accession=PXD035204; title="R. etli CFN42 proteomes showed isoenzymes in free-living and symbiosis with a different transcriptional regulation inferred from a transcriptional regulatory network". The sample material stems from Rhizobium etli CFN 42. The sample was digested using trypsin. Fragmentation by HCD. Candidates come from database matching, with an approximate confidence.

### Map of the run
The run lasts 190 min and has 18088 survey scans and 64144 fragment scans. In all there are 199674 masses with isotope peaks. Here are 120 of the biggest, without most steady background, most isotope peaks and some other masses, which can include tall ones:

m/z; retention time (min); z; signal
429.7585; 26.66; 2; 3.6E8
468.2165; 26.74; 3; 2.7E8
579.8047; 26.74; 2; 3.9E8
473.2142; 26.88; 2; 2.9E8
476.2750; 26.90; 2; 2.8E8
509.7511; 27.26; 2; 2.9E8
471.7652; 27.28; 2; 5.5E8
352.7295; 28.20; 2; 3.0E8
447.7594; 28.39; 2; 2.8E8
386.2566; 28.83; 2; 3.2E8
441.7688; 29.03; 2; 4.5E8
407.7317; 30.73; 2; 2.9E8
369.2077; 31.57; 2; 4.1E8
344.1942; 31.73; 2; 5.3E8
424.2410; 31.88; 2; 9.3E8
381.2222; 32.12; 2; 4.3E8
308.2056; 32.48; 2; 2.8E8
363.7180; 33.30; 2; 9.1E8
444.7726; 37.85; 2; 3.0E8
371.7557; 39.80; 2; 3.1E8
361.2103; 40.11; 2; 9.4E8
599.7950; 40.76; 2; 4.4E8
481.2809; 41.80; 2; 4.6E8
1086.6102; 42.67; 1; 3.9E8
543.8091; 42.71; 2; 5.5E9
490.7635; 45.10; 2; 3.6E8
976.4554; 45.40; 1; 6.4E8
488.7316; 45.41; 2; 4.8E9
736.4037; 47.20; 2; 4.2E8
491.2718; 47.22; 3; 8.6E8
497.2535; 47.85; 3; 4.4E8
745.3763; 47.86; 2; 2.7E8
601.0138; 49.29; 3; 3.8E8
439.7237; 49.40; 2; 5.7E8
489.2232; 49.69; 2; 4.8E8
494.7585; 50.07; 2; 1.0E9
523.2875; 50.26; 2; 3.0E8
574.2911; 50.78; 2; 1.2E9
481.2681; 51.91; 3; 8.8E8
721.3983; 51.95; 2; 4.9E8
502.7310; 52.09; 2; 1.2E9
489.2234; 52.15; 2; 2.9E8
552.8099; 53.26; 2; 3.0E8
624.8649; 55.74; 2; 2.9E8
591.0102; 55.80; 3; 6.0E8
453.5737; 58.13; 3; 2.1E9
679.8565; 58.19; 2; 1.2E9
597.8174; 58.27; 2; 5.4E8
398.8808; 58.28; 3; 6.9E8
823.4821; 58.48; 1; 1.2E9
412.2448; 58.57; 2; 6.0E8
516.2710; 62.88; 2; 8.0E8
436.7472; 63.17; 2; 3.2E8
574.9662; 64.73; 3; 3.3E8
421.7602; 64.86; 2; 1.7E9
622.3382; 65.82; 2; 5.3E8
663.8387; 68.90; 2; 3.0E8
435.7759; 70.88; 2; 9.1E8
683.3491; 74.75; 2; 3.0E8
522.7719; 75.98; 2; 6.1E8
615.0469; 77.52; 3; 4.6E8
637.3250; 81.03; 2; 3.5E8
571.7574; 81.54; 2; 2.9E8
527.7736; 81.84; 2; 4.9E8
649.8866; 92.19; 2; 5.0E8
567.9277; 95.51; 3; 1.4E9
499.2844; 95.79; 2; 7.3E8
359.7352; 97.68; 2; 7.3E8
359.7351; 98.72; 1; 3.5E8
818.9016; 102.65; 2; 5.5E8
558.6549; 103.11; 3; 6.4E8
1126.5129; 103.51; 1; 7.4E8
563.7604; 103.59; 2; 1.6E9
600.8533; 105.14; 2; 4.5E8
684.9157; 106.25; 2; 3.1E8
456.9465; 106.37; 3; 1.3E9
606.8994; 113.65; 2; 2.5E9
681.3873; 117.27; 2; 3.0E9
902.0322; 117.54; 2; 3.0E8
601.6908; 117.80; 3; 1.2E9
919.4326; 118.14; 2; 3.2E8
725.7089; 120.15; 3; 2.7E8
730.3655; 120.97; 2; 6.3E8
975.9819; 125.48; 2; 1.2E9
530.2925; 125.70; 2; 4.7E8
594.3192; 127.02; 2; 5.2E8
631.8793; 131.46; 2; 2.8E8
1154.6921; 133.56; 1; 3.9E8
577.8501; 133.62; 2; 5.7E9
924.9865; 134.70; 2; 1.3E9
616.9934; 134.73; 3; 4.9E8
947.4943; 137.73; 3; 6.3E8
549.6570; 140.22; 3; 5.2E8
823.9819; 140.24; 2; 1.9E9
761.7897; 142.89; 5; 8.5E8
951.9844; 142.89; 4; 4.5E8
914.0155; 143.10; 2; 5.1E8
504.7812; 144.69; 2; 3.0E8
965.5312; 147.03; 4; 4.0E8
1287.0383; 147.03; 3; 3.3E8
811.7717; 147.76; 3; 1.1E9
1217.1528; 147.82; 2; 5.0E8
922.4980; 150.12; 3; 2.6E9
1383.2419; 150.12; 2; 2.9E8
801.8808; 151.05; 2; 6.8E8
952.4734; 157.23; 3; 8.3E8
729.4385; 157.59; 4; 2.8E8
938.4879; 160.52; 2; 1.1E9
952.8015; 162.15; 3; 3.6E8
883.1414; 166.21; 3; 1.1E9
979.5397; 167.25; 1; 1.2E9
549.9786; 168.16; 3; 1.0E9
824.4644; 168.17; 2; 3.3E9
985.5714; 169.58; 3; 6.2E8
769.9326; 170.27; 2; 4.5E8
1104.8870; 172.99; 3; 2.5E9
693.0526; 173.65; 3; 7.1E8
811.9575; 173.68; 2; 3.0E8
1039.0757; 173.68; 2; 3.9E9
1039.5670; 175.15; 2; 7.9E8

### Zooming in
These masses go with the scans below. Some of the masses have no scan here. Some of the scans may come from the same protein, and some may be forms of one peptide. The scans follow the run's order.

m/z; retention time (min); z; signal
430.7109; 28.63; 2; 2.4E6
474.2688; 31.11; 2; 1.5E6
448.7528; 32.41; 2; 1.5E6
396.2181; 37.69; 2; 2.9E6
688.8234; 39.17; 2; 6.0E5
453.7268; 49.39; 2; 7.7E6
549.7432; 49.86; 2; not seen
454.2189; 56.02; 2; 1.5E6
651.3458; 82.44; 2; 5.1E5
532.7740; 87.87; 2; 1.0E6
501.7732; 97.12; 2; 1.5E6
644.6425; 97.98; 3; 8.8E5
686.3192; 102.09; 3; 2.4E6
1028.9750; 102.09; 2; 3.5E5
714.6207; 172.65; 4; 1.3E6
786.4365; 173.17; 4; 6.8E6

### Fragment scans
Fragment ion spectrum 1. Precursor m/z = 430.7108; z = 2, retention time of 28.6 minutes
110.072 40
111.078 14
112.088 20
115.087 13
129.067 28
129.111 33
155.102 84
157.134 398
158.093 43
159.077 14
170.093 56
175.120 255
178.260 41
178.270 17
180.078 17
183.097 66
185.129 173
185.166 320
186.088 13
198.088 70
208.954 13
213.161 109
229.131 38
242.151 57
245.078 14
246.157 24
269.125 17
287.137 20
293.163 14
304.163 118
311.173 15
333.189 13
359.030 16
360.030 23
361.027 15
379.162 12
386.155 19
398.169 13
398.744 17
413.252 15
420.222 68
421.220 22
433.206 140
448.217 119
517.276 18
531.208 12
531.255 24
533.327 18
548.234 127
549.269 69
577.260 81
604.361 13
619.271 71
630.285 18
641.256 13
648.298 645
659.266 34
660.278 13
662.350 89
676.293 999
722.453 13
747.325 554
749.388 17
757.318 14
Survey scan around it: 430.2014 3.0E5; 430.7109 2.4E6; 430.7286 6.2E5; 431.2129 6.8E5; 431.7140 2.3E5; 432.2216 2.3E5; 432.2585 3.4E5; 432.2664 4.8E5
Sequence: LAGADEER
Assignment confidence: 0.99
Ions assigned: 112.09 = R-NH3 immonium, 129.07 = int AG, 157.13 = a2, 158.09 = y1-NH3, 175.12 = y1, 185.13 = b2, 242.15 = b3, 245.08 = int DE, 287.14 = y2-NH3, 304.16 = y2, 433.21 = y3, 531.21 = y4-NH3, 548.23 = y4, 619.27 = y5, 659.27 = y6-NH3, 676.29 = y6, 747.33 = y7

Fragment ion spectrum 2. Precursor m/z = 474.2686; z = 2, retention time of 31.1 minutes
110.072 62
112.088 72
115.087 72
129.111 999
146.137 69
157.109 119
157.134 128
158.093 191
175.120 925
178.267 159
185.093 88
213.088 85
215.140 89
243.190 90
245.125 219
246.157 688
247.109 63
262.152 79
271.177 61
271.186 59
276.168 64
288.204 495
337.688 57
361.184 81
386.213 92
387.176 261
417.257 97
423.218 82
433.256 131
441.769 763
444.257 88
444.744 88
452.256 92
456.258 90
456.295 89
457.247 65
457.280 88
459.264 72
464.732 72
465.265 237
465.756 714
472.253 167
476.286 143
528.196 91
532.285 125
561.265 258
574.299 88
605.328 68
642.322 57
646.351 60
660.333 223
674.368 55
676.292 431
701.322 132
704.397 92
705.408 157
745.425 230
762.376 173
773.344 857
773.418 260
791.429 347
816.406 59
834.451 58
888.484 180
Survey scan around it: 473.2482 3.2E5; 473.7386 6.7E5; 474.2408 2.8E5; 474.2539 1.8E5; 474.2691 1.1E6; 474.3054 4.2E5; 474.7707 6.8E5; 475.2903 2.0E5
Sequence: RSVETSLR
Assignment confidence: 0.99
Ions assigned: 112.09 = R-NH3 immonium, 157.11 = y1-H2O, 158.09 = y1-NH3, 175.12 = y1, 271.18 = y2-NH3, 288.20 = y2, 444.26 = a4, 465.27 = parent-H2O++, 465.76 = parent-NH3++, 472.25 = b4, 476.29 = y4, 605.33 = y5, 642.32 = b6-H2O, 660.33 = b6, 704.40 = y6, 745.43 = a7, 773.42 = b7, 791.43 = y7

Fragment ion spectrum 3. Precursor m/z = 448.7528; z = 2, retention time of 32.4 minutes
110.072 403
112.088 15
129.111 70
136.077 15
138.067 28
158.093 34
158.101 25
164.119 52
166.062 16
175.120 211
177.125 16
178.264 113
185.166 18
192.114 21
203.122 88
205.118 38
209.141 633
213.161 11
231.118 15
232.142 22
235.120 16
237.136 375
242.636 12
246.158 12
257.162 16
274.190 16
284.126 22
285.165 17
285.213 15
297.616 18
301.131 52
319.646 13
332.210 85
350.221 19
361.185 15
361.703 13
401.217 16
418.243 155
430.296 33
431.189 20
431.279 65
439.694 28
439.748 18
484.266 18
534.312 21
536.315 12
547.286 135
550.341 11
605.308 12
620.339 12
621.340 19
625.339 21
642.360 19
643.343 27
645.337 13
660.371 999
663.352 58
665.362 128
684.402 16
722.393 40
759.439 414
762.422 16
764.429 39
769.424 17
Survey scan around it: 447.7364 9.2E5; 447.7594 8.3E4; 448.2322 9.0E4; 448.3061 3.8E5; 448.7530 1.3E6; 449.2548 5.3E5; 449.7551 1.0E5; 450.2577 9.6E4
Sequence: HVLEGSVR
Assignment confidence: 0.99
Ions assigned: 110.07 = H immonium, 112.09 = R-NH3 immonium, 158.09 = y1-NH3, 175.12 = y1, 185.17 = int VL-CO, 209.14 = a2, 213.16 = int VL, 237.14 = b2, 257.16 = y2-NH3, 274.19 = y2, 332.21 = b3-H2O, 350.22 = b3, 401.22 = y4-NH3, 418.24 = y4, 439.75 = parent-H2O++, 547.29 = y5, 605.31 = b6-H2O, 642.36 = y6-H2O, 643.34 = y6-NH3, 660.37 = y6, 722.39 = b7, 759.44 = y7

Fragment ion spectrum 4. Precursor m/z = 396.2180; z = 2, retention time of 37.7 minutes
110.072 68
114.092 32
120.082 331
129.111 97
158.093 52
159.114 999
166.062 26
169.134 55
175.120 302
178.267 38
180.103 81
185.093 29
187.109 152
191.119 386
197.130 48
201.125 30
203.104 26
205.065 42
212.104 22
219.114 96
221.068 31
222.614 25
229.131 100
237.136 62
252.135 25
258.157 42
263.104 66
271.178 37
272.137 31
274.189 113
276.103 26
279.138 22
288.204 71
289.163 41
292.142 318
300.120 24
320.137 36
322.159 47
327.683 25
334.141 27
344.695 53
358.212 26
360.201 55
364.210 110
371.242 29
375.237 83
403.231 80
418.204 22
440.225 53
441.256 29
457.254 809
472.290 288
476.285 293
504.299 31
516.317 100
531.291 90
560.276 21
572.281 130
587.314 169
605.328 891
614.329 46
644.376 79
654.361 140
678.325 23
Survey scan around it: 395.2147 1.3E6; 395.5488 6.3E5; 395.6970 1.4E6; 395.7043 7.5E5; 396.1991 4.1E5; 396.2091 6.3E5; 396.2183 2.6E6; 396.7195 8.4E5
Relative to scan 2, this peptide measures about 156.10 Da lighter. The peaks in common include that scan's y1, y2, y4 and y5.
Sequence: SVETSLR
Assignment confidence: 0.99
Ions assigned: 158.09 = y1-NH3, 159.11 = a2, 175.12 = y1, 187.11 = b2, 271.18 = y2-NH3, 288.20 = y2, 358.21 = y3-NH3, 375.24 = y3, 476.29 = y4, 587.31 = y5-H2O, 605.33 = y5
Probable co-eluting peptide: AFDPANR, charge 2, m/z 395.70; its peaks: 219.11 = b2, 289.16 = y2, 334.14 = b3, 360.20 = y3, 457.25 = y4, 572.28 = y5

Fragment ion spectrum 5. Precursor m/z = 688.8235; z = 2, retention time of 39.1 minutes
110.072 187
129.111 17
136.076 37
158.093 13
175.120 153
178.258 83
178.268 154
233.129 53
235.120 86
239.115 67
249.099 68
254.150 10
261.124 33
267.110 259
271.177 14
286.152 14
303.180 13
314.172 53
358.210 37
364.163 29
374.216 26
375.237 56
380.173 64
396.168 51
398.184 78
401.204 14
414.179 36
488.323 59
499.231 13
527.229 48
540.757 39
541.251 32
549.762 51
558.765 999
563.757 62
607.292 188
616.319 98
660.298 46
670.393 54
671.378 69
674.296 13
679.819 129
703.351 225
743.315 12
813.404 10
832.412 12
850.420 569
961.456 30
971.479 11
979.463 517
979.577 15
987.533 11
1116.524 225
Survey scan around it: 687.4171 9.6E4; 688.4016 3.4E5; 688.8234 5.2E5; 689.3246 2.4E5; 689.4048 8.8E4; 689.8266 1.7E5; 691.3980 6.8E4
Sequence: YPHEFSGGQAQR
Assignment confidence: 0.99
Ions assigned: 110.07 = H immonium, 136.08 = Y immonium, 158.09 = y1-NH3, 175.12 = y1, 233.13 = a2, 235.12 = int PH, 239.12 = int HE-CO, 249.10 = int HE-H2O, 261.12 = b2, 267.11 = int HE, 286.15 = y2-NH3, 303.18 = y2, 364.16 = int PHE, 374.22 = y3, 380.17 = b3-H2O, 396.17 = int HEF-H2O, 398.18 = b3, 414.18 = int HEF, 499.23 = a4, 527.23 = b4, 549.76 = y10-H2O++, 558.77 = y10++, 607.29 = y11++, 616.32 = y6, 674.30 = b5, 679.82 = parent-H2O++, 703.35 = y7, 743.32 = b6-H2O, 832.41 = y8-H2O, 850.42 = y8, 961.46 = y9-H2O, 979.46 = y9, 1116.52 = y10

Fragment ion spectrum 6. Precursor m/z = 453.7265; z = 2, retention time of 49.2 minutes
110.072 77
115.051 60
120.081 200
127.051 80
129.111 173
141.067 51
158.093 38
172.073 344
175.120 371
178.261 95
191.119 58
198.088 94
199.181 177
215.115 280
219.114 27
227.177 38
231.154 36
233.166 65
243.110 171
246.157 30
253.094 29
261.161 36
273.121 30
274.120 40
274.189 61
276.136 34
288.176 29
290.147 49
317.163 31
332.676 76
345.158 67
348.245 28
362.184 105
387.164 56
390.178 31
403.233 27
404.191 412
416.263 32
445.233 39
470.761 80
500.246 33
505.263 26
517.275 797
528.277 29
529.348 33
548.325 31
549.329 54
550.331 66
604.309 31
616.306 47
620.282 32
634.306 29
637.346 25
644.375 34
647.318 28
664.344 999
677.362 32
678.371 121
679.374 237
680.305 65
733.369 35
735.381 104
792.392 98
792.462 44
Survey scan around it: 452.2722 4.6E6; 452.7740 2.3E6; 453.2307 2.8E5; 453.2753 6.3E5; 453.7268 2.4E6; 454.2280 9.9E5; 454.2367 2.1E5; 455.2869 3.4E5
Sequence: GGGAFLNDR
Assignment confidence: 0.65
Other contenders: GGGAFINDR (prob. 0.35)
Ions assigned (best match): 115.05 = b2, 120.08 = F immonium, 158.09 = y1-NH3, 172.07 = b3, 175.12 = y1, 191.12 = int AF-CO, 215.12 = a4, 219.11 = int AF, 233.17 = int FL-CO, 243.11 = b4, 261.16 = int FL, 273.12 = y2-NH3, 276.14 = int GAF, 290.15 = y2, 332.68 = y5++, 362.18 = a5, 387.16 = y3-NH3, 390.18 = b5, 404.19 = y3, 500.25 = y4-NH3, 517.28 = y4, 647.32 = y5-NH3, 664.34 = y5, 735.38 = y6

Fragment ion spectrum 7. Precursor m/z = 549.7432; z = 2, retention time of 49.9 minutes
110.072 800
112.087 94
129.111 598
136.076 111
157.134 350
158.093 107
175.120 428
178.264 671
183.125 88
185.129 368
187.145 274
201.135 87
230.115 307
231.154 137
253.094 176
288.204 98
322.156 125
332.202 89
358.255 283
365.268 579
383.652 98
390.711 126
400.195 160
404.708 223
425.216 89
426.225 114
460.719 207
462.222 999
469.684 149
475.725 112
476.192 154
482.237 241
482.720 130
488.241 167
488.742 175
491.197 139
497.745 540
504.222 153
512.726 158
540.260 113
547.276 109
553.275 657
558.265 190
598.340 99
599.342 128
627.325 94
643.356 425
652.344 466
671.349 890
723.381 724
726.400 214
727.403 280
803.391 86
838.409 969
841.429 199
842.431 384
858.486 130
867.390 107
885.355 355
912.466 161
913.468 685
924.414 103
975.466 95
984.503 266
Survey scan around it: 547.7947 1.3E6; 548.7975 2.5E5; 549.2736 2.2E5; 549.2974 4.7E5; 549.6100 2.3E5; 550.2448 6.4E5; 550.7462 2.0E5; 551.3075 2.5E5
Sequence: unassigned

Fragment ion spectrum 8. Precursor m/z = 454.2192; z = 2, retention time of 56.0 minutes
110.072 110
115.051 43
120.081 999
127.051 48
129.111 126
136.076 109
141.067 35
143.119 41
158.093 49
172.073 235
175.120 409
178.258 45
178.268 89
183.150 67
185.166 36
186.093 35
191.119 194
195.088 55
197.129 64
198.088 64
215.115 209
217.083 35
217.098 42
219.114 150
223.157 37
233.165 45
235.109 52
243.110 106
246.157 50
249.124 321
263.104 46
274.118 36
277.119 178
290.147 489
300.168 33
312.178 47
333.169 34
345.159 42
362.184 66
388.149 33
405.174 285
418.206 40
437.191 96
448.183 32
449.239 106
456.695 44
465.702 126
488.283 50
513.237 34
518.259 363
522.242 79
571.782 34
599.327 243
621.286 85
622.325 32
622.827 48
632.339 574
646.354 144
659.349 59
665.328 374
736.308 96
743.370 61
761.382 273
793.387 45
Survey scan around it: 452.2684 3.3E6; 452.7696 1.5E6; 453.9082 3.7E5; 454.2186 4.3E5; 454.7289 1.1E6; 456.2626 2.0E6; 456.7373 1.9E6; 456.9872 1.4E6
Sequence: GGGAFIN[Deamidated]DR
Assignment confidence: 0.85
Other contenders: GGGAFLN[Deamidated]DR (prob. 0.15)
Ions assigned (best match): 115.05 = b2, 120.08 = F immonium, 158.09 = y1-NH3, 172.07 = b3, 175.12 = y1, 191.12 = int AF-CO, 215.12 = a4, 219.11 = int AF, 243.11 = b4, 290.15 = y2, 333.17 = y5++, 388.15 = y3-NH3, 405.17 = y3, 518.26 = y4, 665.33 = y5, 793.39 = y7

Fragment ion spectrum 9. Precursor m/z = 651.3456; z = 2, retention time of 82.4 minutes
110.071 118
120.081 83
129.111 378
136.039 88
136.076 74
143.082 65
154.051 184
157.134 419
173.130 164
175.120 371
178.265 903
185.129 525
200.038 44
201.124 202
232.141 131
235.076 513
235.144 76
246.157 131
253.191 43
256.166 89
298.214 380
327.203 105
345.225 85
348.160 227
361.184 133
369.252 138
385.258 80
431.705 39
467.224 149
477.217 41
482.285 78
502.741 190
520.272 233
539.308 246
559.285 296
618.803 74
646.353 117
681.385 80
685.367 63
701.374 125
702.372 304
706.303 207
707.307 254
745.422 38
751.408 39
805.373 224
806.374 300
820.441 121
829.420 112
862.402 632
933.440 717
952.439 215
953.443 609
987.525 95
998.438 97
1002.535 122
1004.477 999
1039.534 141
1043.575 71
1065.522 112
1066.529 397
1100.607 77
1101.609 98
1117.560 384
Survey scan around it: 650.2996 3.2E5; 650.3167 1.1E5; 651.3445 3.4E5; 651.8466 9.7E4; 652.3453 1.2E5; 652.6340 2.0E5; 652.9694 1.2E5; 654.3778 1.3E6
Sequence: ALLAAC[Carbamidomethyl]YGHLGR
Assignment confidence: 0.99
Ions assigned: 110.07 = H immonium, 136.08 = Y immonium, 143.08 = int AA, 157.13 = a2, 175.12 = y1, 185.13 = b2, 232.14 = y2, 256.17 = int LAA, 298.21 = b3, 345.23 = y3, 369.25 = b4, 431.71 = y7++, 467.22 = y8++, 482.29 = y4, 502.74 = y9++, 539.31 = y5, 559.29 = y10++, 702.37 = y6, 862.40 = y7, 933.44 = y8, 1004.48 = y9, 1117.56 = y10
Probable co-eluting peptide: SM[Oxidation]IFVTEDGER, charge 2, m/z 650.30; its peaks: 235.08 = b2, 348.16 = b3, 361.18 = y3, 706.30 = y6, 805.37 = y7, 952.44 = y8, 1065.52 = y9

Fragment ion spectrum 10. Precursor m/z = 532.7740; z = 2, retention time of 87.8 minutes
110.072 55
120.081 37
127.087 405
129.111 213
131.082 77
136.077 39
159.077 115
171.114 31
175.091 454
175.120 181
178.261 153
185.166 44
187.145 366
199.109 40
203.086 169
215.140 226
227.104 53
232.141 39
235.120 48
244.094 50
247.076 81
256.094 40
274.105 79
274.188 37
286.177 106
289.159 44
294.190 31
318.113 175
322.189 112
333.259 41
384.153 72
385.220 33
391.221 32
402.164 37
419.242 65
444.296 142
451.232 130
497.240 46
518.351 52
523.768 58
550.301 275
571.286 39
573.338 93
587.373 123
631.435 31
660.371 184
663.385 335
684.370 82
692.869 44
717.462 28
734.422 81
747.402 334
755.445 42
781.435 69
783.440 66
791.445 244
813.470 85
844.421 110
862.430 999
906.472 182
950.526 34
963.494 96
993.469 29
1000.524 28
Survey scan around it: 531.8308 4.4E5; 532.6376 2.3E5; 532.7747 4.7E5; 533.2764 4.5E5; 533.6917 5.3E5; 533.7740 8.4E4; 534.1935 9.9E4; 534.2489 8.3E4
Sequence: TGDGALVEFR
Assignment confidence: 0.99
Ions assigned: 120.08 = F immonium, 131.08 = a2, 159.08 = b2, 175.12 = y1, 244.09 = int DGA, 256.09 = b3-H2O, 274.11 = b3, 322.19 = y2, 384.15 = b5-H2O, 402.16 = b5, 451.23 = y3, 497.24 = b6-H2O, 523.77 = parent-H2O++, 550.30 = y4, 663.39 = y5, 734.42 = y6, 791.45 = y7, 906.47 = y8, 963.49 = y9

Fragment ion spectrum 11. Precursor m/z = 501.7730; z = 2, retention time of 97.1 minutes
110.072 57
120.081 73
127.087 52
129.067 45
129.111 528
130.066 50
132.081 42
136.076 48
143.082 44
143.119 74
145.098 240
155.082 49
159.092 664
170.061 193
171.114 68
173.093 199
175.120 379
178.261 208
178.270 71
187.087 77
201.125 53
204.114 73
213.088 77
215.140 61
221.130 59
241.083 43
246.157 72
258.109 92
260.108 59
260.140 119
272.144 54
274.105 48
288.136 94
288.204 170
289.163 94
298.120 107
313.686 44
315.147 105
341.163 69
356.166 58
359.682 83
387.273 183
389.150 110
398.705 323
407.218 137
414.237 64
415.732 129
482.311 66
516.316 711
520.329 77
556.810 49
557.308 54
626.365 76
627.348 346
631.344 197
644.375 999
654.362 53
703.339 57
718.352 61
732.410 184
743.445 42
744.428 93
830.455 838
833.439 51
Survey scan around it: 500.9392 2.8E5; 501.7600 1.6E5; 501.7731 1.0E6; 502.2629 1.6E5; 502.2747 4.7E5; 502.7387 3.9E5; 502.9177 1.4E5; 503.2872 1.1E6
Sequence: ATWQEVLR
Assignment confidence: 0.98
Ions assigned: 145.10 = a2, 155.08 = b2-H2O, 159.09 = W immonium, 173.09 = b2, 175.12 = y1, 258.11 = int QE, 260.14 = int TW-CO, 288.14 = int TW, 288.20 = y2, 313.69 = y5-H2O++, 315.15 = int WQ, 341.16 = b3-H2O, 387.27 = y3, 407.22 = y6-NH3++, 415.73 = y6++, 516.32 = y4, 626.37 = y5-H2O, 627.35 = y5-NH3, 644.38 = y5, 830.46 = y6

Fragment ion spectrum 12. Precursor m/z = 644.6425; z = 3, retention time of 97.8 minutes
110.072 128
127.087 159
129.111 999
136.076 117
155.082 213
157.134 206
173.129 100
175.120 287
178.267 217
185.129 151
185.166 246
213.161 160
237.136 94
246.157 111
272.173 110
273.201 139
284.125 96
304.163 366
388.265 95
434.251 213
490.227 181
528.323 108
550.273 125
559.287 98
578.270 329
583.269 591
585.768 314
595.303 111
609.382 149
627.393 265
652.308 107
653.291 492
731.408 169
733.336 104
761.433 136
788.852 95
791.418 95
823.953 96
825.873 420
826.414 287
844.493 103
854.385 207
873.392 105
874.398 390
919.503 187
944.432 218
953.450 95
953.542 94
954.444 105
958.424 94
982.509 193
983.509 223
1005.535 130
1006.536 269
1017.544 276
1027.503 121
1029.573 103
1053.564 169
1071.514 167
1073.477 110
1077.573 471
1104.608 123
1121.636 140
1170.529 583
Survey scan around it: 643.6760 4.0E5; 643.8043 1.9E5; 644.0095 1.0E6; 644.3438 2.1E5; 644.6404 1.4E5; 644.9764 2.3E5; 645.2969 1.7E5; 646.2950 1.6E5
Sequence: LAPGQTGHPEAYDC[Carbamidomethyl]FLR
Assignment confidence: 0.99
Ions assigned: 110.07 = H immonium, 136.08 = Y immonium, 157.13 = a2, 175.12 = y1, 185.13 = b2, 578.27 = int PGQTGH, 583.27 = y15+++, 585.77 = y9++, 595.30 = y4, 733.34 = y12++, 788.85 = y13-NH3++, 825.87 = y14++, 873.39 = y6, 874.40 = y15++, 944.43 = y7, 1073.48 = y8, 1170.53 = y9
Probable co-eluting peptide: LVASGTGYGLVPR, charge 2, m/z 645.37; its peaks: 213.16 = b2, 272.17 = y2, 761.43 = y7, 919.50 = y9, 1006.54 = y10, 1077.57 = y11

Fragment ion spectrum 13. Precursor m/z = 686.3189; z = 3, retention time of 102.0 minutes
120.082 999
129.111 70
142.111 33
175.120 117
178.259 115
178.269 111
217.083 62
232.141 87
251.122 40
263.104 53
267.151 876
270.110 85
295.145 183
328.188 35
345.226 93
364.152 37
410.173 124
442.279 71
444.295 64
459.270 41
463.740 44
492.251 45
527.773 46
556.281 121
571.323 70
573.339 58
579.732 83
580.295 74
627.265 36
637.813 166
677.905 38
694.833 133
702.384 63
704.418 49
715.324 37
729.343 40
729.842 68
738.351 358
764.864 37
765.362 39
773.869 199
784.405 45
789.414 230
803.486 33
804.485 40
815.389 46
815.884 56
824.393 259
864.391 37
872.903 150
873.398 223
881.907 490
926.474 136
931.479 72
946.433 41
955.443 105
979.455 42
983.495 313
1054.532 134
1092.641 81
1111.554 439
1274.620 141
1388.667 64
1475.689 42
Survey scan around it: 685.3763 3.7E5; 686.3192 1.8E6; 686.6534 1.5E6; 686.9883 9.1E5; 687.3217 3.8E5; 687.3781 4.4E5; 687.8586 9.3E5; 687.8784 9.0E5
Sequence: FFDTASNYGAGHSEEVLGR
Assignment confidence: 0.99
Ions assigned: 120.08 = F immonium, 175.12 = y1, 217.08 = int DT, 232.14 = y2, 263.10 = int FD, 267.15 = a2, 295.15 = b2, 345.23 = y3, 364.15 = int FDT, 410.17 = b3, 444.30 = y4, 463.74 = y8++, 492.25 = y9++, 527.77 = y10++, 556.28 = y11++, 573.34 = y5, 637.81 = y12++, 694.83 = y13++, 702.38 = y6, 729.34 = y14-H2O++, 729.84 = y14-NH3++, 738.35 = y14++, 764.86 = y15-H2O++, 765.36 = y15-NH3++, 773.87 = y15++, 789.41 = y7, 815.39 = y16-H2O++, 815.88 = y16-NH3++, 824.39 = y16++, 872.90 = y17-H2O++, 873.40 = y17-NH3++, 881.91 = y17++, 926.47 = y8, 946.43 = y18-H2O++, 955.44 = y18++, 983.50 = y9, 1054.53 = y10, 1111.55 = y11, 1274.62 = y12, 1388.67 = y13, 1475.69 = y14

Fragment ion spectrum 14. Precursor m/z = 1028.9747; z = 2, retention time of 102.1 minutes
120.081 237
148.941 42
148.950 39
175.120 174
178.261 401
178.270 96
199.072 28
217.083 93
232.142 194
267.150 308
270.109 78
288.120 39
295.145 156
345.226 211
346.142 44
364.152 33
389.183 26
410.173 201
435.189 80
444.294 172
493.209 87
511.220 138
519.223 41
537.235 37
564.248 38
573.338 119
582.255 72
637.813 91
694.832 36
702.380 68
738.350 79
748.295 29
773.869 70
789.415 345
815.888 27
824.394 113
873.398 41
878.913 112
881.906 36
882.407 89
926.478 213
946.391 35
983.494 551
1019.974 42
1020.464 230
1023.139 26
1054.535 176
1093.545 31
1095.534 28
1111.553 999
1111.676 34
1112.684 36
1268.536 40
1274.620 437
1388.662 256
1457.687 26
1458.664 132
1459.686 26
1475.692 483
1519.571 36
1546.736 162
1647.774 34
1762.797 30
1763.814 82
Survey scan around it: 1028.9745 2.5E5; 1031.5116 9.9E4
Same neutral mass as scan 13, at another charge and at about the same time. Shared peaks include that scan's y12++, y13, y13++, y14, y14++, y15++, y16++ and y17++.
Sequence: FFDTASNYGAGHSEEVLGR
Assignment confidence: 0.99
Ions assigned: 120.08 = F immonium, 175.12 = y1, 199.07 = int DT-H2O, 217.08 = int DT, 232.14 = y2, 267.15 = a2, 270.11 = int DTA-H2O, 288.12 = int DTA, 295.15 = b2, 345.23 = y3, 346.14 = int FDT-H2O, 364.15 = int FDT, 410.17 = b3, 435.19 = int FDTA, 444.29 = y4, 493.21 = b4-H2O, 511.22 = b4, 564.25 = b5-H2O, 573.34 = y5, 582.26 = b5, 637.81 = y12++, 694.83 = y13++, 702.38 = y6, 738.35 = y14++, 773.87 = y15++, 789.42 = y7, 824.39 = y16++, 873.40 = y17-NH3++, 881.91 = y17++, 926.48 = y8, 946.39 = b8, 983.49 = y9, 1019.97 = parent-H2O++, 1020.46 = parent-NH3++, 1054.54 = y10, 1093.55 = y11-H2O, 1111.55 = y11, 1268.54 = b12, 1274.62 = y12, 1388.66 = y13, 1457.69 = y14-H2O, 1458.66 = y14-NH3, 1475.69 = y14, 1546.74 = y15, 1647.77 = y16, 1762.80 = y17

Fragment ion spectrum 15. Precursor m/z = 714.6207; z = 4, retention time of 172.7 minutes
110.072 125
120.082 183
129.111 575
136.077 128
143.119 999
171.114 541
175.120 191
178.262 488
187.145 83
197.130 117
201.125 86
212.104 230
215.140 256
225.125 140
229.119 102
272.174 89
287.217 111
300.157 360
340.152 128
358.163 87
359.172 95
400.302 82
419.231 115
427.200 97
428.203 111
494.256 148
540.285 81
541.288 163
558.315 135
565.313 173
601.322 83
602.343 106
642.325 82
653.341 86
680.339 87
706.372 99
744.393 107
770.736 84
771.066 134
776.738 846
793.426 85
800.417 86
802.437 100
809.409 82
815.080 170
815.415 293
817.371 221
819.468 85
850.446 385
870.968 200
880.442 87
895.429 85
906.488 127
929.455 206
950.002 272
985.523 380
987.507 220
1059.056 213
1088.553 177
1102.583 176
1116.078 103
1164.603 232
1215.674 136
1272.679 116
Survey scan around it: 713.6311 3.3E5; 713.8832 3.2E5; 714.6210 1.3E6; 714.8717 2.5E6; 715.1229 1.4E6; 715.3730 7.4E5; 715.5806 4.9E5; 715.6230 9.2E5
Sequence: AVELDPNFASAHAFLALTHGLDYLNR
Assignment confidence: 0.99
Ions assigned: 110.07 = H immonium, 120.08 = F immonium, 136.08 = Y immonium, 143.12 = a2, 171.11 = b2, 175.12 = y1, 187.15 = int LT-CO, 197.13 = int LT-H2O, 201.13 = int VE-CO, 212.10 = int PN, 215.14 = int LT, 229.12 = int VE, 300.16 = b3, 340.15 = int ELD-H2O, 358.16 = int ELD, 359.17 = int PNF, 494.26 = y8++, 565.31 = y4, 601.32 = y10++, 680.34 = y5, 706.37 = y19+++, 744.39 = y20+++, 776.74 = y21+++, 793.43 = y6, 802.44 = y14++, 815.08 = y22+++, 815.42 = y22+++ isotope, 850.45 = y7, 870.97 = y15++, 906.49 = y16++, 950.00 = y17++, 985.52 = y18++, 987.51 = y8, 1059.06 = y19++, 1088.55 = y9, 1116.08 = y20++, 1164.60 = y21++, 1272.68 = y11

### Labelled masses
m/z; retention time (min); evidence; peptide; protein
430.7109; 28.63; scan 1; LAGADEER; Probable adenylate cyclase protein (Q2K0G8)
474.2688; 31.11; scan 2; RSVETSLR; Oxidoreductase protein (Q2KAD8)
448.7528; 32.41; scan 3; HVLEGSVR; Probable adenylate cyclase protein (Q2K0G8)
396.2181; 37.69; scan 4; SVETSLR; Oxidoreductase protein (Q2KAD8)
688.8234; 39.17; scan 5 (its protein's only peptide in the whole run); YPHEFSGGQAQR; oppF (rests on one peptide)
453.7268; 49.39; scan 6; GGGAFLNDR (I or L uncertain); suhBch
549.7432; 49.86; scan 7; unknown; -
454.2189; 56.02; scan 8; GGGAFIN[Deamidated]DR; suhBch
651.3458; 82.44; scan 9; ALLAAC[Carbamidomethyl]YGHLGR; Probable adenylate cyclase protein (Q2K0G8)
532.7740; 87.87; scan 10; TGDGALVEFR; Probable adenylate cyclase protein (Q2K0G8)
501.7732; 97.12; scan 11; ATWQEVLR; Probable adenylate cyclase protein (Q2K0G8)
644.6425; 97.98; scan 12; LAPGQTGHPEAYDC[Carbamidomethyl]FLR; Probable adenylate cyclase protein (Q2K0G8)
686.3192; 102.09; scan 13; FFDTASNYGAGHSEEVLGR; Oxidoreductase protein (Q2KAD8)
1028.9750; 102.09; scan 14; FFDTASNYGAGHSEEVLGR; Oxidoreductase protein (Q2KAD8)
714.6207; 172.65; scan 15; AVELDPNFASAHAFLALTHGLDYLNR; Probable adenylate cyclase protein (Q2K0G8)
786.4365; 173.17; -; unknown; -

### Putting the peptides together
- Scans 1, 3, 9, 10, 11, 12 and 15: 7 peptides of Probable adenylate cyclase protein (RHE_PE00177, Q2K0G8). These scans cover residues 21-28, 56-65, 265-272, 332-348, 371-396, 530-541 and 547-554 of its 590 residues.
- Scans 2, 4, 13 and 14: 3 peptides of Oxidoreductase protein (RHE_CH01395, Q2KAD8). These scans cover residues 64-82 and 119-126 of its 331 residues.
- Scans 6 and 8: 2 peptides of Inositol-1-monophosphatase (suhBch, Q2K4G6). These scans cover residues 132-140 of its 266 residues.